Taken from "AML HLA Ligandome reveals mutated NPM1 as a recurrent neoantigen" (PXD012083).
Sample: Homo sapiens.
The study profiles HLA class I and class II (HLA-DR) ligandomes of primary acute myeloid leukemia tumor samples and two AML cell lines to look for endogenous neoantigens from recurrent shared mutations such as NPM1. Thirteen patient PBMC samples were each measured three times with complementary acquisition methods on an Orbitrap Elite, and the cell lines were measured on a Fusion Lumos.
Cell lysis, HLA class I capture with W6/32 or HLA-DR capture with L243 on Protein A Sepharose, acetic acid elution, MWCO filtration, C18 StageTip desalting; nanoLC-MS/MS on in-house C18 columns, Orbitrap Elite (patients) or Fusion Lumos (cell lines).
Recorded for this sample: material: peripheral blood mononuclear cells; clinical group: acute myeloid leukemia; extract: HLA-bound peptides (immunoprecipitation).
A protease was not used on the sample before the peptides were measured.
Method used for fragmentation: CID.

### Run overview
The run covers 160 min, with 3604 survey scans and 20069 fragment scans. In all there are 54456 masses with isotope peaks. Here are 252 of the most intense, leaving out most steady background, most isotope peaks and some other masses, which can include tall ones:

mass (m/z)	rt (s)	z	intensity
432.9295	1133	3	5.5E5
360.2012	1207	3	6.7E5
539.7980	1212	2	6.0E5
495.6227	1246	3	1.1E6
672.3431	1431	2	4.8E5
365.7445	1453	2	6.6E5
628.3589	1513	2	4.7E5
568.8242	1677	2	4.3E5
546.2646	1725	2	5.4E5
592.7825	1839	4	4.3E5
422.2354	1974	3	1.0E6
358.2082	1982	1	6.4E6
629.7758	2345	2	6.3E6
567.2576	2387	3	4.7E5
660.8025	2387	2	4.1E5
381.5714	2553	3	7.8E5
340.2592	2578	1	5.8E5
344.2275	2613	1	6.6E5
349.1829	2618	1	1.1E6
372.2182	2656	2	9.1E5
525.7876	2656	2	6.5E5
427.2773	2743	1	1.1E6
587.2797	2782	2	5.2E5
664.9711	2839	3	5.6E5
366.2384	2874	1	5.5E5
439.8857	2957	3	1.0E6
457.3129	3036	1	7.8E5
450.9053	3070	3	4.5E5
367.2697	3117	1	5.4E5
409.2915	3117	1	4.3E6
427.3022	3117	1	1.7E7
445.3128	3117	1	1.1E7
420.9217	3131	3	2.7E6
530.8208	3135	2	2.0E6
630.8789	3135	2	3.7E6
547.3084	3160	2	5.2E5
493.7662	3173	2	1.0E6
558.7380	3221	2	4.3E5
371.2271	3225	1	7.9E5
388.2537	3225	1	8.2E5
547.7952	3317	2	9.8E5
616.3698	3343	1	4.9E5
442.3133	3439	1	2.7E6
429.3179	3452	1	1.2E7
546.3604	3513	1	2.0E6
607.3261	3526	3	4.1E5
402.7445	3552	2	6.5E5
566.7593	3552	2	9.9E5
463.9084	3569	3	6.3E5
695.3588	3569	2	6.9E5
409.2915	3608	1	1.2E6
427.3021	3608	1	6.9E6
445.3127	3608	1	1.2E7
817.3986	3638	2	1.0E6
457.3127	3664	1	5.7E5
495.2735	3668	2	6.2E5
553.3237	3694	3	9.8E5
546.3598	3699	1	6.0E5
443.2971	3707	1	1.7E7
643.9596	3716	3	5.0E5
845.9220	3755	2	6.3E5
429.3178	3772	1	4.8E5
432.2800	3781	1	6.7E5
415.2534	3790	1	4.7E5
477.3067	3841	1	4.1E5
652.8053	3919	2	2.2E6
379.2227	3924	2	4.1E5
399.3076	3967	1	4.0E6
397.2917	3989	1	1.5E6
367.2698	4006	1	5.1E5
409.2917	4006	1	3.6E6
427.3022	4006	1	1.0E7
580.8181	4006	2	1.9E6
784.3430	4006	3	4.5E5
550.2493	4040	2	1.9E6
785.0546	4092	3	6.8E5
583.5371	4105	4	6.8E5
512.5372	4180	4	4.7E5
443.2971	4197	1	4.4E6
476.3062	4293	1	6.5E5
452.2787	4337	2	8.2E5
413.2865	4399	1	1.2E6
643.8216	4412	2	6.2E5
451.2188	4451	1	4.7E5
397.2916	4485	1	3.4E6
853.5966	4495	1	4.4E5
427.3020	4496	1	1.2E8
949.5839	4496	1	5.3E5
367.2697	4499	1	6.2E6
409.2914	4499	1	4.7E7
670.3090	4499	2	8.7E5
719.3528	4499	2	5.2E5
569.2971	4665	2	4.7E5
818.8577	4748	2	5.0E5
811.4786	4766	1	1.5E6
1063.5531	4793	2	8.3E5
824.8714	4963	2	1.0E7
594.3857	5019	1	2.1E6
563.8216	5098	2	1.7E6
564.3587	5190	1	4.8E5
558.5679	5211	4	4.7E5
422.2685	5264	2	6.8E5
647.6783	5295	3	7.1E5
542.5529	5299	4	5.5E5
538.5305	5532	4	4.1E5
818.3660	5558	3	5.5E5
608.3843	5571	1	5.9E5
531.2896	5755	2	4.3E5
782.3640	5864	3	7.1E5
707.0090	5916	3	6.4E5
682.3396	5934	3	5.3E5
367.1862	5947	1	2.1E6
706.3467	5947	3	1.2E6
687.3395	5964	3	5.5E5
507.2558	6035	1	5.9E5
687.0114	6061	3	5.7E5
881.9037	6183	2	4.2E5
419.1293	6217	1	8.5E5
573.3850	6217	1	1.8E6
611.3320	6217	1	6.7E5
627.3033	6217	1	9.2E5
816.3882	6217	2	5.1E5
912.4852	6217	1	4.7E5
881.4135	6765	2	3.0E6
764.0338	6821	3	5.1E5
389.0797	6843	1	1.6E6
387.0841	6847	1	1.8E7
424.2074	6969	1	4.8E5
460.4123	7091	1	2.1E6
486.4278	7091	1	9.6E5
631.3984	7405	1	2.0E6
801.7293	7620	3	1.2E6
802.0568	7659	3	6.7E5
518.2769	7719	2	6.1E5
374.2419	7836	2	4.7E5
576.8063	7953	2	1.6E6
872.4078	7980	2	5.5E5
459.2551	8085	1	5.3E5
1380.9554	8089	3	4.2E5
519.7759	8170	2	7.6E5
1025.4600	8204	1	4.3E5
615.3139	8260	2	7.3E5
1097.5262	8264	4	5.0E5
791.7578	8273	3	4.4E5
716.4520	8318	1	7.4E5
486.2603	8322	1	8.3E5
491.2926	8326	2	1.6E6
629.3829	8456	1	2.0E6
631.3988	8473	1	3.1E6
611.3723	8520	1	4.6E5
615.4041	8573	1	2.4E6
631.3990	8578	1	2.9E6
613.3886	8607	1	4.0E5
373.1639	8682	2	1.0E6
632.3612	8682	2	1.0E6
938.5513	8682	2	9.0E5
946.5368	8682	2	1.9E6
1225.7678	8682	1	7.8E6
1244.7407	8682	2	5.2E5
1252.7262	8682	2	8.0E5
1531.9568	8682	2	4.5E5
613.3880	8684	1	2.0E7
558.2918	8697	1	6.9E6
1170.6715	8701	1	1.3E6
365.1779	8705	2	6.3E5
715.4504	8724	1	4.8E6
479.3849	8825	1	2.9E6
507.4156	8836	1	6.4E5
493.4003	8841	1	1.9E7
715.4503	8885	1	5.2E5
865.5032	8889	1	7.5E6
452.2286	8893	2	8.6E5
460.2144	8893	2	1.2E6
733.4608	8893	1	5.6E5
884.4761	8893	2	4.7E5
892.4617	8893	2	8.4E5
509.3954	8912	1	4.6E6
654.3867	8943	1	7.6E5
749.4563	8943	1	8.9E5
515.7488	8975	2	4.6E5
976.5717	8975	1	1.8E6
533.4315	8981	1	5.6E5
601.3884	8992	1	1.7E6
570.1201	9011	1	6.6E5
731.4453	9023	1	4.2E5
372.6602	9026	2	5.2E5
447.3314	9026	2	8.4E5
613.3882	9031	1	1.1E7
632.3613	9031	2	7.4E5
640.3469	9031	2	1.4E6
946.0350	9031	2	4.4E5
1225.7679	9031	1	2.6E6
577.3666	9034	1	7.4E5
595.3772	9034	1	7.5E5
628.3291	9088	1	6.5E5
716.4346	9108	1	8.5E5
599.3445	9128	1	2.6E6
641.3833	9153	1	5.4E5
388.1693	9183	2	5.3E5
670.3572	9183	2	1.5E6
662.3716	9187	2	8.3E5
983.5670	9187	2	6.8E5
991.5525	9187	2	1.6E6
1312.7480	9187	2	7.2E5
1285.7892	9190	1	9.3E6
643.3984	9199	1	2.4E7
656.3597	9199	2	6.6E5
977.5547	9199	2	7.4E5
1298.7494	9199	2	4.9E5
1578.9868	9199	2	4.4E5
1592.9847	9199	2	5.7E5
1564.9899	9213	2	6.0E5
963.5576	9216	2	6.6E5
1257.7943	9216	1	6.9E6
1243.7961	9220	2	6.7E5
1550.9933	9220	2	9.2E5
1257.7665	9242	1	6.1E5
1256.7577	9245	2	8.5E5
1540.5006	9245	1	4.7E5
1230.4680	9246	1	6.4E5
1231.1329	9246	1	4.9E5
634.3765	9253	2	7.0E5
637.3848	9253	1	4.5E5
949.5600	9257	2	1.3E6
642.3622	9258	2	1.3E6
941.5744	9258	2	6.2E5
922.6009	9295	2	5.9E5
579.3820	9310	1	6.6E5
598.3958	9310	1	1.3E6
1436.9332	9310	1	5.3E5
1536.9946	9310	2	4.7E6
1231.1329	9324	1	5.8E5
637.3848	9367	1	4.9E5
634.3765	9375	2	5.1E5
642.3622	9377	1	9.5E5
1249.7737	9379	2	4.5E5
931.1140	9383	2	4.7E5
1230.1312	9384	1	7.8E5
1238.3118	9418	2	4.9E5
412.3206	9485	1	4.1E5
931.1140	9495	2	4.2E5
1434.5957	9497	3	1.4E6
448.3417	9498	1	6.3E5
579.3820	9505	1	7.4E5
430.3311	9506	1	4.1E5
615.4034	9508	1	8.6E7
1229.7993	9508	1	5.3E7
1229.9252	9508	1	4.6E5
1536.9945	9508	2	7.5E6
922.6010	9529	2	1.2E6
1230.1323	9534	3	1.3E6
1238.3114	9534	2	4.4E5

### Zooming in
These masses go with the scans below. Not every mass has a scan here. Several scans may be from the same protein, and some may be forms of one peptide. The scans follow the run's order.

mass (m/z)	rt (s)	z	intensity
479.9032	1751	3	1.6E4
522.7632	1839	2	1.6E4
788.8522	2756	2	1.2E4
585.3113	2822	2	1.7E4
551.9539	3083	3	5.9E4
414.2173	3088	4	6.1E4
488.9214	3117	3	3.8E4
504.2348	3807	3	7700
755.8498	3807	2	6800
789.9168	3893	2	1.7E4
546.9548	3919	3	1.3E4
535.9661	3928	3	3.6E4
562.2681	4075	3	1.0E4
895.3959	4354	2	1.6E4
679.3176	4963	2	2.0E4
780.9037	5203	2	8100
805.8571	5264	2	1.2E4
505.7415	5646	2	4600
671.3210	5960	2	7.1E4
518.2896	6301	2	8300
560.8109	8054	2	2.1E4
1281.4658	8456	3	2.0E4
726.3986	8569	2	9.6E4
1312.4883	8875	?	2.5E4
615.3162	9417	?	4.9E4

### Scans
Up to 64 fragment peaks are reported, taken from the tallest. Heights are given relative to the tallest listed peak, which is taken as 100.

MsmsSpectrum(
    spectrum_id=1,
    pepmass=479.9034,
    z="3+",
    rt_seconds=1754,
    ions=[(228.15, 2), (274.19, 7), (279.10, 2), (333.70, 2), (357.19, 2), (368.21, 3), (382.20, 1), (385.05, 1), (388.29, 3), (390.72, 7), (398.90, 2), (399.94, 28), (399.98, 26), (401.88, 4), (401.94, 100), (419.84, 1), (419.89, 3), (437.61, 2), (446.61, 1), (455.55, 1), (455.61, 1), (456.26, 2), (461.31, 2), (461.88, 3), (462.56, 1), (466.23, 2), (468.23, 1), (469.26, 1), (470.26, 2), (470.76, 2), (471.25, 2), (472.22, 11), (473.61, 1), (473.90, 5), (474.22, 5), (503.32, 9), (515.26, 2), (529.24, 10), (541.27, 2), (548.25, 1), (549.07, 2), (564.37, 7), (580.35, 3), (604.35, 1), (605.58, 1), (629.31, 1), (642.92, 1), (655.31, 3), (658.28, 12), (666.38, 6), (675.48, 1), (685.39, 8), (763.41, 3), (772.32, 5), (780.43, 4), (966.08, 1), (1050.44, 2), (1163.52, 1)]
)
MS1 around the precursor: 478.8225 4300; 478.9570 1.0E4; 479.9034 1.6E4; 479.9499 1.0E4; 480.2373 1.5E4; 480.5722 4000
Fragment matches: y3 (388.29) | y4 (503.32) | y5 (666.38) | y5++ (333.70) | y6 (780.43) | y6++ (390.72) | y9++ (541.27) | b2 (228.15) | b3 (357.19) | b4 (472.22) | b5 (529.24) | b6 (658.28) | b7 (772.32) | y6-NH3 (763.41) | y6-NH3++ (382.20) | precursor-H2O+++ (473.90) | precursor-NH3+++ (474.22)
Sequences that fit:
  RAEDGENYDIKK (prob. 0.99)

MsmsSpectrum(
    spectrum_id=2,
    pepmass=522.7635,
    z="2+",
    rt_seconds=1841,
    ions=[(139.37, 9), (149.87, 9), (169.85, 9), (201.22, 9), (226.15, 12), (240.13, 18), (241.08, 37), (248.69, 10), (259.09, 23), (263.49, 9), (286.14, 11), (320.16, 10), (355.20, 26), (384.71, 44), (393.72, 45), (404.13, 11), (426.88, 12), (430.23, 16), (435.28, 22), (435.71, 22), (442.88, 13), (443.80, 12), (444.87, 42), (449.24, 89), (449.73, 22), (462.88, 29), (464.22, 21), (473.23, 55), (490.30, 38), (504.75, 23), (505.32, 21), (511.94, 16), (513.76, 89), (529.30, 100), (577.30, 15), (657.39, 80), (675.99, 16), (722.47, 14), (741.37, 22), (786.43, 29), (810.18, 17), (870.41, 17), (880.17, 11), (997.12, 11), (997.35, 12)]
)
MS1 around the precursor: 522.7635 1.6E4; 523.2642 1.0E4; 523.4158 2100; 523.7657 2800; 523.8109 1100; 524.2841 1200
Fragment matches: y5 (529.30) | y6 (657.39) | y7 (786.43) | y7++ (393.72) | b2 (259.09) | b6 (741.37) | b7 (870.41) | b7++ (435.71) | b8++ (464.22) | y3-H2O (286.14) | y7-H2O++ (384.71) | y8-H2O++ (449.24) | y8-NH3++ (449.73) | b2-H2O (241.08) | precursor-H2O++ (513.76) | internal KP (226.15) | internal EKP (355.20)
Sequences that fit:
  [Acetyl]-SEEKPKEGV (prob. 0.99)

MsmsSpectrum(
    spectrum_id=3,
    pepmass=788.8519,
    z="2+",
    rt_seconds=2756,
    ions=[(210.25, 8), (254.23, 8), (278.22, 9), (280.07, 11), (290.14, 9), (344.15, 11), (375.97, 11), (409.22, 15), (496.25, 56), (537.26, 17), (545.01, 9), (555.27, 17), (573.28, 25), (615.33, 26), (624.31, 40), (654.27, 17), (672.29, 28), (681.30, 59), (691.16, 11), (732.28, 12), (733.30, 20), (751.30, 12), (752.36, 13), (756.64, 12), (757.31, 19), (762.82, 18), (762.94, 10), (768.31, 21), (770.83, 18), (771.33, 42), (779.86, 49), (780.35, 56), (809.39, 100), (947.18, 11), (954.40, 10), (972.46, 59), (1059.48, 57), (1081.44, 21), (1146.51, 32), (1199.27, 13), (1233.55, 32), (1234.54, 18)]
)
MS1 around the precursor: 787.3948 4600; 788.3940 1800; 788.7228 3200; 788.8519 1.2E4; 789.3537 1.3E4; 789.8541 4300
Fragment matches: y3 (409.22) | y4 (496.25) | y5 (624.31) | y6 (752.36) | y7 (809.39) | y8 (972.46) | y9 (1059.48) | y10 (1146.51) | y11 (1233.55) | y12++ (681.30) | b3 (344.15) | b7 (768.31) | b10 (1081.44) | y12-H2O++ (672.29) | precursor-NH3++ (780.35)
Sequences that fit:
  SQQSSSYGQQSSFR (prob. 0.99)

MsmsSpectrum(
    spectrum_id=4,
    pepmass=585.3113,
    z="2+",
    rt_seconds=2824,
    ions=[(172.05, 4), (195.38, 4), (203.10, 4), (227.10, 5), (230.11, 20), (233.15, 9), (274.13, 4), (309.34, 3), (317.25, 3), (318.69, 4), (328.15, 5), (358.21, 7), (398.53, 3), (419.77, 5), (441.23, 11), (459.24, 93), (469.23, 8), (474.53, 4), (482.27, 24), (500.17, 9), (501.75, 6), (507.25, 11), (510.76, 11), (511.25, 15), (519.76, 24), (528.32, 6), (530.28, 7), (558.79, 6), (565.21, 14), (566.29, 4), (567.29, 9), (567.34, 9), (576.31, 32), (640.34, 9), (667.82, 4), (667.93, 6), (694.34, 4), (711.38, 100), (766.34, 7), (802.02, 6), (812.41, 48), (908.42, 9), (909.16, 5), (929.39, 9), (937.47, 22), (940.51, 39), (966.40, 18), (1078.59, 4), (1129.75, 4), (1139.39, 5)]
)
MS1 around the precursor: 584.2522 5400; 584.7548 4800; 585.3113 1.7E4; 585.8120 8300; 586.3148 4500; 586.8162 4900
Fragment matches: y2 (233.15) | y4 (459.24) | y5 (530.28) | y8 (812.41) | y9 (940.51) | b2 (230.11) | b3 (358.21) | b6 (640.34) | b7 (711.38) | b9 (937.47) | b9++ (469.23) | b10++ (519.76) | y4-H2O (441.23) | b5-NH3 (566.29) | b7-NH3 (694.34) | b10-H2O++ (510.76) | b10-NH3++ (511.25) | precursor-H2O++ (576.31) | internal PE (227.10) | internal PET (328.15) | internal QKPQ (482.27)
Sequences that fit:
  TQKPQGAPETL (prob. 0.99)

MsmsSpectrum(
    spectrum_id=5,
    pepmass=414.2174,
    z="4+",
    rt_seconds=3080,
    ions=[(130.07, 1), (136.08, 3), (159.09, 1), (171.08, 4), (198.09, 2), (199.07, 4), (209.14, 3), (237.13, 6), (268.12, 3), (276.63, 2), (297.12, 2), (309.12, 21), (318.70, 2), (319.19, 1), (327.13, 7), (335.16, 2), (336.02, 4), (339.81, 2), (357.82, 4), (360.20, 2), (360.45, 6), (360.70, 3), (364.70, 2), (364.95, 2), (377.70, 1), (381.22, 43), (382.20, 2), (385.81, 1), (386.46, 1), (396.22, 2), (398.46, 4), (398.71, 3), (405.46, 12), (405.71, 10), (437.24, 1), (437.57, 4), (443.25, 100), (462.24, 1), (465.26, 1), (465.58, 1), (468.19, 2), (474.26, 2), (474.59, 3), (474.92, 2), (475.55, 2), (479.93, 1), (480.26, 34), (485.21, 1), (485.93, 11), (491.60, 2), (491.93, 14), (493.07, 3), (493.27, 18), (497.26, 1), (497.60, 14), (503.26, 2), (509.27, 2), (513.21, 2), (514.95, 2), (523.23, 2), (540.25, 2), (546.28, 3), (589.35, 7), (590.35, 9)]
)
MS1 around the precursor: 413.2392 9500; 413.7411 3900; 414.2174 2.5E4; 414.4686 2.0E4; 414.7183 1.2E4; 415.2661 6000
Fragment matches: y3 (381.22) | y5++ (319.19) | y8++ (493.27) | y10+++ (443.25) | y11+++ (485.93) | y11++++ (364.70) | y12+++ (514.95) | y12++++ (386.46) | b2 (199.07) | b3 (327.13) | b4 (513.21) | b5++ (335.16) | b12+++ (491.60) | b3-H2O (309.12) | a2 (171.08) | a4 (485.21) | imm Y (136.08) | imm W (159.09) | y11++++ iso1 (364.95)
Sequences that fit:
  [Gln->pyro-Glu]-QSQWRGYKQKKAY (prob. 0.99)

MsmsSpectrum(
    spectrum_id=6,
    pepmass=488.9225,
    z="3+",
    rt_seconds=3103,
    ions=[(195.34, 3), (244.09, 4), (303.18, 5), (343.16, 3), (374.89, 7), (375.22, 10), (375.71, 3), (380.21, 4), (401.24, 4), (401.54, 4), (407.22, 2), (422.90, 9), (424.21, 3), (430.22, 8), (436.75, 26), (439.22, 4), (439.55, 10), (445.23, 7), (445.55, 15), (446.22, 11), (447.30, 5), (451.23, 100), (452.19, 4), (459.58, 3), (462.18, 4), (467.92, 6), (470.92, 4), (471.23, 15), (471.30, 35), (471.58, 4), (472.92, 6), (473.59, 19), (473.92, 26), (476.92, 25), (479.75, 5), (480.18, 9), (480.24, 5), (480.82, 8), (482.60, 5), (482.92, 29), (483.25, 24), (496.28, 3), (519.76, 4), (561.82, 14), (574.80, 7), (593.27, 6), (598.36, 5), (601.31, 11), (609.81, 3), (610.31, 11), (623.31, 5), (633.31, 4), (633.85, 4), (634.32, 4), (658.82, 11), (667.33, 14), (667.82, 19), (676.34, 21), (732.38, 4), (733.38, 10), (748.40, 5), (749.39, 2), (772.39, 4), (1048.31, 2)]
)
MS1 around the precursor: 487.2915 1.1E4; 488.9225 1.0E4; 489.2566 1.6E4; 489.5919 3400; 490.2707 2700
Fragment matches: y7++ (401.24) | y8++ (436.75) | y10++ (561.82) | y12++ (633.85) | y12+++ (422.90) | b5 (480.18) | b6 (593.27) | b9++ (446.22) | b11++ (574.80) | b12++ (610.31) | b13++ (667.33) | b5-H2O (462.18) | b12-H2O++ (601.31) | b13-NH3++ (658.82) | a5 (452.19) | precursor-H2O+++ (482.92) | precursor-NH3+++ (483.25)
Sequences that fit:
  [Gln->pyro-Glu]-QSGSHLAAREKANL (prob. 0.99)

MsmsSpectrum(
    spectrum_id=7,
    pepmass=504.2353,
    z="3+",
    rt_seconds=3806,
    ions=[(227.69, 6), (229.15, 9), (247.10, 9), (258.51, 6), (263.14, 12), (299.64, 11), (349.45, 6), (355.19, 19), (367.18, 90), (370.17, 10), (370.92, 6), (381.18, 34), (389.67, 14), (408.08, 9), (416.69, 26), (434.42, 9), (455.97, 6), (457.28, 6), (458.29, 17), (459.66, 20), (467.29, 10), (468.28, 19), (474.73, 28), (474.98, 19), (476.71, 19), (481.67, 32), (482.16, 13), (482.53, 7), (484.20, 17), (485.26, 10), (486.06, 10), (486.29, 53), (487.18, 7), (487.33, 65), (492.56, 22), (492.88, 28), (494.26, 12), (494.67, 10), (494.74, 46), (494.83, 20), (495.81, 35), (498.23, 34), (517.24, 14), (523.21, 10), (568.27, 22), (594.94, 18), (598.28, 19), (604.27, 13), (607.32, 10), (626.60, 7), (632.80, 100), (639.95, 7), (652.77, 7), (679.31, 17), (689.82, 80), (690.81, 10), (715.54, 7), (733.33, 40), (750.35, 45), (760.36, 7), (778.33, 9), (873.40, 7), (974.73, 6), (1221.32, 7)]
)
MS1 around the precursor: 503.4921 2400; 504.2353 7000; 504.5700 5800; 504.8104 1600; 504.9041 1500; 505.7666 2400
Fragment matches: y2 (247.10) | y4 (523.21) | y5 (679.31) | y6 (750.35) | b5 (598.28) | b5++ (299.64) | b6++ (381.18) | b7++ (416.69) | b8++ (494.74) | b9++ (568.27) | b10++ (632.80) | b11++ (689.82) | y6-NH3 (733.33) | b4-NH3 (484.20) | precursor-H2O+++ (498.23)
Sequences that fit:
  KEENPYARFENN (prob. 0.99)

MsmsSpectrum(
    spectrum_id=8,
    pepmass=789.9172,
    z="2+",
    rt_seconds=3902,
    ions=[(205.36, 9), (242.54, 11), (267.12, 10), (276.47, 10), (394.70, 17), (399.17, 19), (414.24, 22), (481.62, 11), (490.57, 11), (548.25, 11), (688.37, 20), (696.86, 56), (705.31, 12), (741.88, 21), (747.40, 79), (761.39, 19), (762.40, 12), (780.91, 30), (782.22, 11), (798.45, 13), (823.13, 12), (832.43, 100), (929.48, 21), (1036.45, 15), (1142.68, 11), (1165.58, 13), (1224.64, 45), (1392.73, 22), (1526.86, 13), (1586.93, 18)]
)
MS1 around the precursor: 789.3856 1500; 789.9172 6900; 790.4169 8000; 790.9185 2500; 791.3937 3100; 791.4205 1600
Fragment matches: y8 (747.40) | y12 (1165.58) | b3 (414.24) | b6 (761.39) | b7 (832.43) | b8 (929.48) | b11 (1224.64) | b13 (1392.73) | b13++ (696.86) | b13-NH3++ (688.37) | precursor-H2O++ (780.91)
Sequences that fit:
  [Acetyl]-SKRPSYAPPPTPAPA (prob. 0.90)

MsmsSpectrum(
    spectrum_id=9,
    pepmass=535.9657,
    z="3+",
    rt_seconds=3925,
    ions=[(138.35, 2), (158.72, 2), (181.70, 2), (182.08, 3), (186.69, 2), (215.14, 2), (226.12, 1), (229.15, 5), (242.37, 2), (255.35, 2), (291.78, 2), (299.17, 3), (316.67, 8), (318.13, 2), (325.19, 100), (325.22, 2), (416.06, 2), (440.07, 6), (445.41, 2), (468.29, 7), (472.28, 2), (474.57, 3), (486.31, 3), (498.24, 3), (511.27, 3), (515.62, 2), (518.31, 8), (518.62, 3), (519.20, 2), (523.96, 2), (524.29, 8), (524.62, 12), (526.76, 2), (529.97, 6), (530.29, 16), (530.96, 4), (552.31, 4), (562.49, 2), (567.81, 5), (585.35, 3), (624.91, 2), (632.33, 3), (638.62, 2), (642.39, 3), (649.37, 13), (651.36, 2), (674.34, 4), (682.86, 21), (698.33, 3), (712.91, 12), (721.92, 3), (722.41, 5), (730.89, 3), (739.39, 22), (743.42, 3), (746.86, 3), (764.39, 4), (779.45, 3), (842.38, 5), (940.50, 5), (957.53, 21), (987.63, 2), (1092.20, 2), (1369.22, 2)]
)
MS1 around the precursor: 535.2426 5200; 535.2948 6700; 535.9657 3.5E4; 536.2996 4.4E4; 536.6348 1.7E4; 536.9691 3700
Fragment matches: y4 (552.31) | y5 (649.37) | y5++ (325.19) | y6 (764.39) | y9++ (511.27) | y10++ (567.81) | y11++ (632.33) | y12++ (682.86) | y13++ (739.39) | b4 (472.28) | b5 (585.35) | b6 (642.39) | b7 (743.42) | b9 (957.53) | b13++ (712.91) | y5-NH3++ (316.67) | y12-NH3++ (674.34) | y13-NH3++ (730.89) | b9-NH3 (940.50) | precursor-H2O+++ (529.97) | precursor-NH3+++ (530.29) | internal LT (215.14) | internal PKNK (468.29)
Sequences that fit:
  KLTELGTVDPKNKY (prob. 0.99)

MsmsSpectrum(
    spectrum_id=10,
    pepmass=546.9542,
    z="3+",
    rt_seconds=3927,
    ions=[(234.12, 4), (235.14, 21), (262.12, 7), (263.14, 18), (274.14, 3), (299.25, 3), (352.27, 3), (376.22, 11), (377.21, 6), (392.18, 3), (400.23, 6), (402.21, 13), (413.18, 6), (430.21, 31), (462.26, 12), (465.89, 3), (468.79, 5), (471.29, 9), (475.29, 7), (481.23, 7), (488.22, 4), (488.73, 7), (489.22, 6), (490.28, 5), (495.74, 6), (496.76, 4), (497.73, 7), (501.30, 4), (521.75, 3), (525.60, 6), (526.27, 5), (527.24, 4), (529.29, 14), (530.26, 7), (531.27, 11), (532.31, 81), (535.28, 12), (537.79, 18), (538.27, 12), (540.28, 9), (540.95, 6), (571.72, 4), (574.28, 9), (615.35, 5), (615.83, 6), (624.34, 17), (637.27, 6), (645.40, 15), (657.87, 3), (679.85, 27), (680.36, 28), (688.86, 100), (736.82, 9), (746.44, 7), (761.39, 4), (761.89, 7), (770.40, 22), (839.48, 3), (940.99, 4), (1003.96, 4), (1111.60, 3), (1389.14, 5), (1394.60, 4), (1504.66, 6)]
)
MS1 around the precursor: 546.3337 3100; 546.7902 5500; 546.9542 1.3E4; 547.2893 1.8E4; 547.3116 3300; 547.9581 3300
Fragment matches: y3 (376.22) | y4 (475.29) | y5 (532.31) | y6 (645.40) | y7 (746.44) | y11++ (624.34) | y12++ (688.86) | y13++ (770.40) | b2 (263.14) | b3 (392.18) | b5 (637.27) | b8++ (497.73) | y11-NH3++ (615.83) | y12-H2O++ (679.85) | y12-NH3++ (680.36) | y13-H2O++ (761.39) | y13-NH3++ (761.89) | b8-H2O++ (488.73) | b8-NH3++ (489.22) | b10-NH3++ (574.28) | a2 (235.14) | precursor-H2O+++ (540.95) | internal KQTL (471.29)
Sequences that fit:
  VYENMKQTLGVTQK (prob. 0.99)

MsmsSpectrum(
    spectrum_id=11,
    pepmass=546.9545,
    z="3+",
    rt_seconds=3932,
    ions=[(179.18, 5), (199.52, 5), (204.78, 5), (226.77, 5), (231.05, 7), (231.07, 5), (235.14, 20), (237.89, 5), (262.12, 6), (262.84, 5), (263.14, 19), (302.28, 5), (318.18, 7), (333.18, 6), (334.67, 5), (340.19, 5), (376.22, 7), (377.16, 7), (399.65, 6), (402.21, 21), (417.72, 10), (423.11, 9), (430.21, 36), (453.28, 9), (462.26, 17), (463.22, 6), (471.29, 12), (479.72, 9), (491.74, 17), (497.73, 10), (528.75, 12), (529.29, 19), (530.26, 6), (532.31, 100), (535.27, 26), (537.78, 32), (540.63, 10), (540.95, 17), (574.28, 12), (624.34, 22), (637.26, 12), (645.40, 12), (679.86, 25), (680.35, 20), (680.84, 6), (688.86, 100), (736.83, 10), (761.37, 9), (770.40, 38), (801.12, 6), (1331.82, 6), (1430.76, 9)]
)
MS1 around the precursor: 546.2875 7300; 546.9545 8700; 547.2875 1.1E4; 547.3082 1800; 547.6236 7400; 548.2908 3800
Same precursor as scan 10 and at about the same time. Recurring here: scan 10's b5, b8++, y3, y5, y6, y11++, y12++ and y13++.
Fragment matches: y3 (376.22) | y5 (532.31) | y6 (645.40) | y11++ (624.34) | y12++ (688.86) | y13++ (770.40) | b2 (263.14) | b5 (637.26) | b8++ (497.73) | y12-H2O++ (679.86) | y12-NH3++ (680.35) | y13-H2O++ (761.37) | b10-NH3++ (574.28) | a2 (235.14) | precursor-H2O+++ (540.95) | internal KQTL (471.29)
Sequences that fit:
  VYENMKQTLGVTQK (prob. 0.99)

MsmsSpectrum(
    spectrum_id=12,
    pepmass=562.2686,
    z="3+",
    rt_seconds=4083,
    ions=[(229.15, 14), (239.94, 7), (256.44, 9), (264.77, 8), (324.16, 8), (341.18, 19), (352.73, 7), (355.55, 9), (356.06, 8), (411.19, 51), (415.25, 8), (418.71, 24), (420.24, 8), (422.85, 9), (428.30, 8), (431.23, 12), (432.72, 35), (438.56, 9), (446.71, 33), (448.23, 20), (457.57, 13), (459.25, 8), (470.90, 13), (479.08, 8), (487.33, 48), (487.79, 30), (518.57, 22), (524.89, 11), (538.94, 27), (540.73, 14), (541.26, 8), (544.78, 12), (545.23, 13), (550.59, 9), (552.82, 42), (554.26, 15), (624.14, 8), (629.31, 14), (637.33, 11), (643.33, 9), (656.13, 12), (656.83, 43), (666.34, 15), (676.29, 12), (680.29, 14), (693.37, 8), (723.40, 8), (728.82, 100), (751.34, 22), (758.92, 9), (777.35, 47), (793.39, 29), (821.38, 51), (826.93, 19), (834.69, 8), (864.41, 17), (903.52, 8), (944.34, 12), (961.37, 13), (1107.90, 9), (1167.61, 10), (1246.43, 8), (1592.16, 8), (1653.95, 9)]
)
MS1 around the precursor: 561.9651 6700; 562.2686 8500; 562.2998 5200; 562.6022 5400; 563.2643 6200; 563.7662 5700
Fragment matches: y2 (229.15) | y7 (821.38) | y7++ (411.19) | y8++ (446.71) | b6 (680.29) | b7 (793.39) | b8 (864.41) | b8++ (432.72) | b13++ (728.82) | b14++ (777.35)
Sequences that fit:
  LDHQDAIAPEHNDPI (prob. 0.90)

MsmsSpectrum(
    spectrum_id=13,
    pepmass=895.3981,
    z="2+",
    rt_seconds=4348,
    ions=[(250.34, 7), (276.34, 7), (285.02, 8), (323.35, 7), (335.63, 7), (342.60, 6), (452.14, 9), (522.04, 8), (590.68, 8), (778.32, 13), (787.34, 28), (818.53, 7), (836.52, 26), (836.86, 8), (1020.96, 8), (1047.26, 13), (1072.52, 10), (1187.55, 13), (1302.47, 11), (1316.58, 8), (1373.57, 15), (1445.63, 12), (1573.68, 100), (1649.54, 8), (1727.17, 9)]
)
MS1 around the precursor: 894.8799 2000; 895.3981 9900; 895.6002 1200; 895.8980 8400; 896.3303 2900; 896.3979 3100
Fragment matches: b9 (1072.52) | b10 (1187.55) | b11 (1316.58) | b12 (1373.57) | b14 (1573.68) | b14++ (787.34) | b14-H2O++ (778.32)
Sequences that fit:
  SYHVQESLQDEGAEPT (prob. 0.90)

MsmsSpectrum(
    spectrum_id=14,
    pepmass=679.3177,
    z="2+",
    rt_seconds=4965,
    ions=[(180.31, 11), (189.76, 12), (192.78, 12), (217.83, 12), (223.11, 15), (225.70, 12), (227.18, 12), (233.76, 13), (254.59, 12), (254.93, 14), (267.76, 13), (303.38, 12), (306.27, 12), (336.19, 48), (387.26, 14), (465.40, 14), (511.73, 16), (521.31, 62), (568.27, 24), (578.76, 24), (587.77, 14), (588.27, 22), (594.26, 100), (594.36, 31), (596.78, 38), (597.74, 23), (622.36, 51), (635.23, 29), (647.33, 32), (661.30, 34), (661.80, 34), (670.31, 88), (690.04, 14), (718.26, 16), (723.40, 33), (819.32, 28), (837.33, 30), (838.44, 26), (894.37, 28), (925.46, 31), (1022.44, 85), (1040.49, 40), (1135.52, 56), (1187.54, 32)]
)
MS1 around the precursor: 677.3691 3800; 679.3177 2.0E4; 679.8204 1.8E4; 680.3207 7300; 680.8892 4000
Fragment matches: y2 (223.11) | y3 (336.19) | y5 (521.31) | y6 (622.36) | y7 (723.40) | y8 (838.44) | y9 (925.46) | y10 (1040.49) | y11 (1187.54) | y11++ (594.26) | b6 (635.23) | b8 (837.33) | b9 (894.37) | b10 (1022.44) | b10++ (511.73) | b11 (1135.52) | b11++ (568.27) | b12++ (596.78) | b7-H2O (718.26) | b8-H2O (819.32) | b12-H2O++ (587.77) | b12-NH3++ (588.27) | precursor-H2O++ (670.31)
Sequences that fit:
  AVM[Oxidation]DSDTTGKLGF (prob. 0.98)

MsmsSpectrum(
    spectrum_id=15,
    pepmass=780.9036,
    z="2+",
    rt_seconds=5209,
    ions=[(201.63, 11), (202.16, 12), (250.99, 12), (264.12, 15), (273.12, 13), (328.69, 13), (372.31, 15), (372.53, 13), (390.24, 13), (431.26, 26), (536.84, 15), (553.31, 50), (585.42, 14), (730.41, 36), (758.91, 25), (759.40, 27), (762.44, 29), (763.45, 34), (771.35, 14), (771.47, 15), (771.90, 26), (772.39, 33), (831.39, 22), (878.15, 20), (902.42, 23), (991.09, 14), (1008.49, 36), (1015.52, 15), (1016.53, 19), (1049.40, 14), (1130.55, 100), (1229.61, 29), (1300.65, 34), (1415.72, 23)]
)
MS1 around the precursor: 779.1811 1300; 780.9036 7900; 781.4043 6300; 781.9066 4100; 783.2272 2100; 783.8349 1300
Fragment matches: y4 (431.26) | y7 (730.41) | y9 (1008.49) | b5 (553.31) | b7 (831.39) | b8 (902.42) | b9 (1015.52) | b10 (1130.55) | b11 (1229.61) | b12 (1300.65) | precursor-H2O++ (771.90) | precursor-NH3++ (772.39)
Sequences that fit:
  RLAPDYDALDVANK (prob. 0.99)

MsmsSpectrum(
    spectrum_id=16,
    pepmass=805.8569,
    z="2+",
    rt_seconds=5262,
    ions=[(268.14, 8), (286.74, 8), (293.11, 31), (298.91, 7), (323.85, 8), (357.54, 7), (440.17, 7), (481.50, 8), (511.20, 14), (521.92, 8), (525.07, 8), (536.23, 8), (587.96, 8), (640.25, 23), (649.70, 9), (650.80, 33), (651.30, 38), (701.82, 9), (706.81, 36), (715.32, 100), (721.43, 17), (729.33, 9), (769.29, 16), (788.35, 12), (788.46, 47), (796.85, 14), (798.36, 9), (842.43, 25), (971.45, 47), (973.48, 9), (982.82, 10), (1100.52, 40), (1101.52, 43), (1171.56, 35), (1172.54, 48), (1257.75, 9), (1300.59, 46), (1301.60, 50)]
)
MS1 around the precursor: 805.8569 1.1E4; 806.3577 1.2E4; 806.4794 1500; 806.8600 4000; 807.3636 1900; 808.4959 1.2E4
Fragment matches: y3 (440.17) | y4 (511.20) | y5 (640.25) | y6 (769.29) | b6 (729.33) | b7 (842.43) | b8 (971.45) | b9 (1100.52) | b10 (1171.56) | b11 (1300.59) | b11++ (650.80) | b12++ (715.32) | y2-H2O (293.11) | b12-NH3++ (706.81) | precursor-H2O++ (796.85) | b11++ iso1 (651.30) | b9 iso1 (1101.52) | b11 iso1 (1301.60)
Sequences that fit:
  LENEKDLEEAEEY (prob. 0.99)

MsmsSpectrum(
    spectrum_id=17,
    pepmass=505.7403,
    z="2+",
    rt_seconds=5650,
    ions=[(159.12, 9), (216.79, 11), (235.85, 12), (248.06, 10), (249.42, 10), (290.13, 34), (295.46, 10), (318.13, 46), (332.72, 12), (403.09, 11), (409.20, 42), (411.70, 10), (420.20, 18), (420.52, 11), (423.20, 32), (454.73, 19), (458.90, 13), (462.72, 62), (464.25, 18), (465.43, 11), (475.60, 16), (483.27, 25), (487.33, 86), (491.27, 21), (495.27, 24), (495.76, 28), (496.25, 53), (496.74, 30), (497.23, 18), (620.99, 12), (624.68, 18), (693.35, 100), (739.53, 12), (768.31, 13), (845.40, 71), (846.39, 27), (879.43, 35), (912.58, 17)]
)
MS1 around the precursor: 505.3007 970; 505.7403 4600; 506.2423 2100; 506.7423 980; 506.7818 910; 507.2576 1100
Fragment matches: none
Sequences that fit: unknown

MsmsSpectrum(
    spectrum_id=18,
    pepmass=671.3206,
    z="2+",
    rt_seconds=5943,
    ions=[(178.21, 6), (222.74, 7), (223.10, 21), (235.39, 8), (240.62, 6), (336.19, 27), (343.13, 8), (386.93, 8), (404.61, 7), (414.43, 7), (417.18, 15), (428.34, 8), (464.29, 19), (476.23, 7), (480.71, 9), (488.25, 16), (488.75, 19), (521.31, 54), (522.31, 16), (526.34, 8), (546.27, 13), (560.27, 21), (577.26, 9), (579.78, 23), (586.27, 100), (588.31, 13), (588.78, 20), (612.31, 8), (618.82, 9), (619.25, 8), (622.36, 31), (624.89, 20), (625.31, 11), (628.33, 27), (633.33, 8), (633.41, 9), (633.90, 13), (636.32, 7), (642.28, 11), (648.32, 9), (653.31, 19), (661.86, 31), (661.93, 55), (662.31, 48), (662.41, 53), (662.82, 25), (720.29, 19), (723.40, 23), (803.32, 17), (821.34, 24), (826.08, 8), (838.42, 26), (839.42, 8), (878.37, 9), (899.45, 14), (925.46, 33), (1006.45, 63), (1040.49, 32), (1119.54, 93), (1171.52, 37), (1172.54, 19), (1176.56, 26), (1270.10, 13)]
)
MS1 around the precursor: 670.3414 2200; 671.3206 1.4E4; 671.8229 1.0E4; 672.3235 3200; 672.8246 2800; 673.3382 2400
Relative to scan 14, the neutral mass is about 15.99 Da lighter. Recurring here: scan 14's y2, y3, y5, y6, y7, y8, y9 and y10. Moved by the same mass: scan 14's b6 to 619.25, b8 to 821.34, b9 to 878.37, b10 to 1006.45, b11 to 1119.54.
Fragment matches: y2 (223.10) | y3 (336.19) | y4 (464.29) | y5 (521.31) | y6 (622.36) | y7 (723.40) | y8 (838.42) | y9 (925.46) | y10 (1040.49) | y11 (1171.52) | y11++ (586.27) | b4 (417.18) | b6 (619.25) | b7 (720.29) | b8 (821.34) | b9 (878.37) | b10 (1006.45) | b11 (1119.54) | b11++ (560.27) | b12 (1176.56) | b12++ (588.78) | y11-H2O++ (577.26) | b8-H2O (803.32) | b12-H2O++ (579.78) | precursor-H2O++ (662.31)
Sequences that fit:
  AVMDSDTTGKLGF (prob. 0.99)

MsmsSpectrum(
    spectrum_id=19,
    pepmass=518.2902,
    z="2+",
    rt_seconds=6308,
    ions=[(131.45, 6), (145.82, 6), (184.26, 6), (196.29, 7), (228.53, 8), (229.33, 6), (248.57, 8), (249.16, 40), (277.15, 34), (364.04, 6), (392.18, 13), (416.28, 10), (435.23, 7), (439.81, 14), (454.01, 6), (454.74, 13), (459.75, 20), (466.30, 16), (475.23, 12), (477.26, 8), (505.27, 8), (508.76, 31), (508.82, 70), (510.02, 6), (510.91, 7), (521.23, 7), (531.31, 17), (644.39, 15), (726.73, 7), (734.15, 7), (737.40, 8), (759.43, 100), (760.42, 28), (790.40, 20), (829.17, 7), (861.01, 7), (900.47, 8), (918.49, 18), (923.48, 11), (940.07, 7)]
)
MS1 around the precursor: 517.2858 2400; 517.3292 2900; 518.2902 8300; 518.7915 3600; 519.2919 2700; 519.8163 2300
Fragment matches: y4 (416.28) | y5 (531.31) | y6 (644.39) | y7 (759.43) | b2 (277.15) | b3 (392.18) | b4 (505.27) | b7 (790.40) | b8 (918.49) | b8++ (459.75) | b8-H2O (900.47) | a2 (249.16)
Sequences that fit:
  LYDIDVAKV (prob. 0.99)

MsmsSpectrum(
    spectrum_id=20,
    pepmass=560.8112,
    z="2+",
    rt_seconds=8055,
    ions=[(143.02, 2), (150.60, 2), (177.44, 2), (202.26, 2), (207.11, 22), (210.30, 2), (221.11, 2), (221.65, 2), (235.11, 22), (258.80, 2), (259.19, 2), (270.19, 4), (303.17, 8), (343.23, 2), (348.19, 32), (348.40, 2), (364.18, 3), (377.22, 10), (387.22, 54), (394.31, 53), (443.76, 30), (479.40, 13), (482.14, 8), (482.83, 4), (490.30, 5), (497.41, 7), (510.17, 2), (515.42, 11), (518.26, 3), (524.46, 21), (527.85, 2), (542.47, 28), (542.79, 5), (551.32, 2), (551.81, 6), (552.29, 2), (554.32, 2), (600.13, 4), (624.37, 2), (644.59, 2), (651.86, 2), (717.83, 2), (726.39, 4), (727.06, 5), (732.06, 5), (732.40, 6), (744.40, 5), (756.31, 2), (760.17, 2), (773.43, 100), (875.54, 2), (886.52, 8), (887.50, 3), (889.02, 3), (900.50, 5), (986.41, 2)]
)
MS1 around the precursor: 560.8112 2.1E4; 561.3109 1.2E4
Fragment matches: y2 (221.11) | y3 (377.22) | y4 (490.30) | y6 (773.43) | y6++ (387.22) | y7 (886.52) | y7++ (443.76) | b2 (235.11) | b3 (348.19) | b6 (744.40) | b7 (900.50) | b6-H2O (726.39) | precursor-H2O++ (551.81) | precursor-NH3++ (552.29) | internal IR (270.19)
Sequences that fit:
  SFLPWIRTT (prob. 0.90)

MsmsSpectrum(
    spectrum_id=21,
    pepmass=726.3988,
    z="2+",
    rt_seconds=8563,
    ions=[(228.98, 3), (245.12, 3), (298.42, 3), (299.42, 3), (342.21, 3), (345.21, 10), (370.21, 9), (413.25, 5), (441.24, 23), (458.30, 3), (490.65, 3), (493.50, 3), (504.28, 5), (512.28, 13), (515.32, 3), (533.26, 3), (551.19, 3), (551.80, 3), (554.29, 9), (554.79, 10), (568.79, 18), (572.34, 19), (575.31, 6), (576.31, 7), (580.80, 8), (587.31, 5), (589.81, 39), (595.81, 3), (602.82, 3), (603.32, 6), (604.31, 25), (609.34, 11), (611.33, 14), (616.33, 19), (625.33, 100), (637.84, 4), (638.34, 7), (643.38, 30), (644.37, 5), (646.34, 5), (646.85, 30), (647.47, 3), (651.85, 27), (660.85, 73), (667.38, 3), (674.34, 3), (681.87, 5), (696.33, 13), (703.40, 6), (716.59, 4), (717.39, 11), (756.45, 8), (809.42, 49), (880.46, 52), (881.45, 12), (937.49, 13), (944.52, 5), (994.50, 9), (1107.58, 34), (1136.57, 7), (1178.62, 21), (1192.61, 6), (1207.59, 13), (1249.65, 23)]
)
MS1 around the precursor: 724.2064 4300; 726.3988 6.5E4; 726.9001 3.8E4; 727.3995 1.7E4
Fragment matches: y4 (345.21) | y5 (458.30) | y6 (515.32) | y7 (572.34) | y8 (643.38) | y13++ (609.34) | b6 (696.33) | b7 (809.42) | b8 (880.46) | b10 (994.50) | b11 (1107.58) | b11++ (554.29) | b12 (1178.62) | b12++ (589.81) | b13 (1249.65) | b13++ (625.33) | b14++ (660.85) | b12-H2O++ (580.80) | b13-H2O++ (616.33) | b14-H2O++ (651.85) | precursor-H2O++ (717.39) | internal KDFL (504.28)
Sequences that fit:
  SFAKDFLAGGIAAAI (prob. 0.99)

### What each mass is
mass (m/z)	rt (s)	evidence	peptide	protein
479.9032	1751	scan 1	RAEDGENYDIKK	TBCA
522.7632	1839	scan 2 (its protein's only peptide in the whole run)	[Acetyl]-SEEKPKEGV	SUMO3 (rests on one peptide)
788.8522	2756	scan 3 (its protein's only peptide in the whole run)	SQQSSSYGQQSSFR	EWSR1 (rests on one peptide)
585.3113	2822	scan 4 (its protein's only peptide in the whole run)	TQKPQGAPETL	VEZF1 (rests on one peptide)
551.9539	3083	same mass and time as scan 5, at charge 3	[Gln->pyro-Glu]-QSQWRGYKQKKAY	IQGAP1
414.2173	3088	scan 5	[Gln->pyro-Glu]-QSQWRGYKQKKAY	IQGAP1
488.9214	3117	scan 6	[Gln->pyro-Glu]-QSGSHLAAREKANL	CAT
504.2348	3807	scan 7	KEENPYARFENN	PTTG1IP
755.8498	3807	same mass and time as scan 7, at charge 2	KEENPYARFENN	PTTG1IP
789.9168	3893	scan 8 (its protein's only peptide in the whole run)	[Acetyl]-SKRPSYAPPPTPAPA	SMARCE1 (rests on one peptide)
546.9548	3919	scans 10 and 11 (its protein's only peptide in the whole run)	VYENMKQTLGVTQK	SLC25A24 (rests on one peptide)
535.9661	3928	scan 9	KLTELGTVDPKNKY	IQGAP1
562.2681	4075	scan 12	LDHQDAIAPEHNDPI	IQGAP1
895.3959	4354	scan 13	SYHVQESLQDEGAEPT	EZR
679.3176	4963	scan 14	AVM[Oxidation]DSDTTGKLGF	CAPNS1
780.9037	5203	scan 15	RLAPDYDALDVANK	RPL23A
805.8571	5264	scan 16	LENEKDLEEAEEY	TBCA
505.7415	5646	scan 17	unknown	-
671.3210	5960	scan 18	AVMDSDTTGKLGF	CAPNS1
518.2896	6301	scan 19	LYDIDVAKV	RPL23A
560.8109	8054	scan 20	SFLPWIRTT	CTSG
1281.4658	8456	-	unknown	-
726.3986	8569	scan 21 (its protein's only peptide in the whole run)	SFAKDFLAGGIAAAI	SLC25A6 (rests on one peptide)
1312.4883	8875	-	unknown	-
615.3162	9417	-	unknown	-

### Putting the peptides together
- Scans 1 and 16: 2 peptides of Tubulin-specific chaperone A (TBCA, O75347). These scans cover residues 41-52 and 82-94 of its 108 residues.
- Scans 5, 9 and 12: 3 peptides of Ras GTPase-activating-like protein IQGAP1 (IQGAP1, P46940). These scans cover residues 783-795, 1310-1324 and 1465-1478 of its 1657 residues.
- Scans 15 and 19: 2 peptides of Large ribosomal subunit protein uL23 (RPL23A, P62750). These scans cover residues 116-124 and 139-152 of its 156 residues.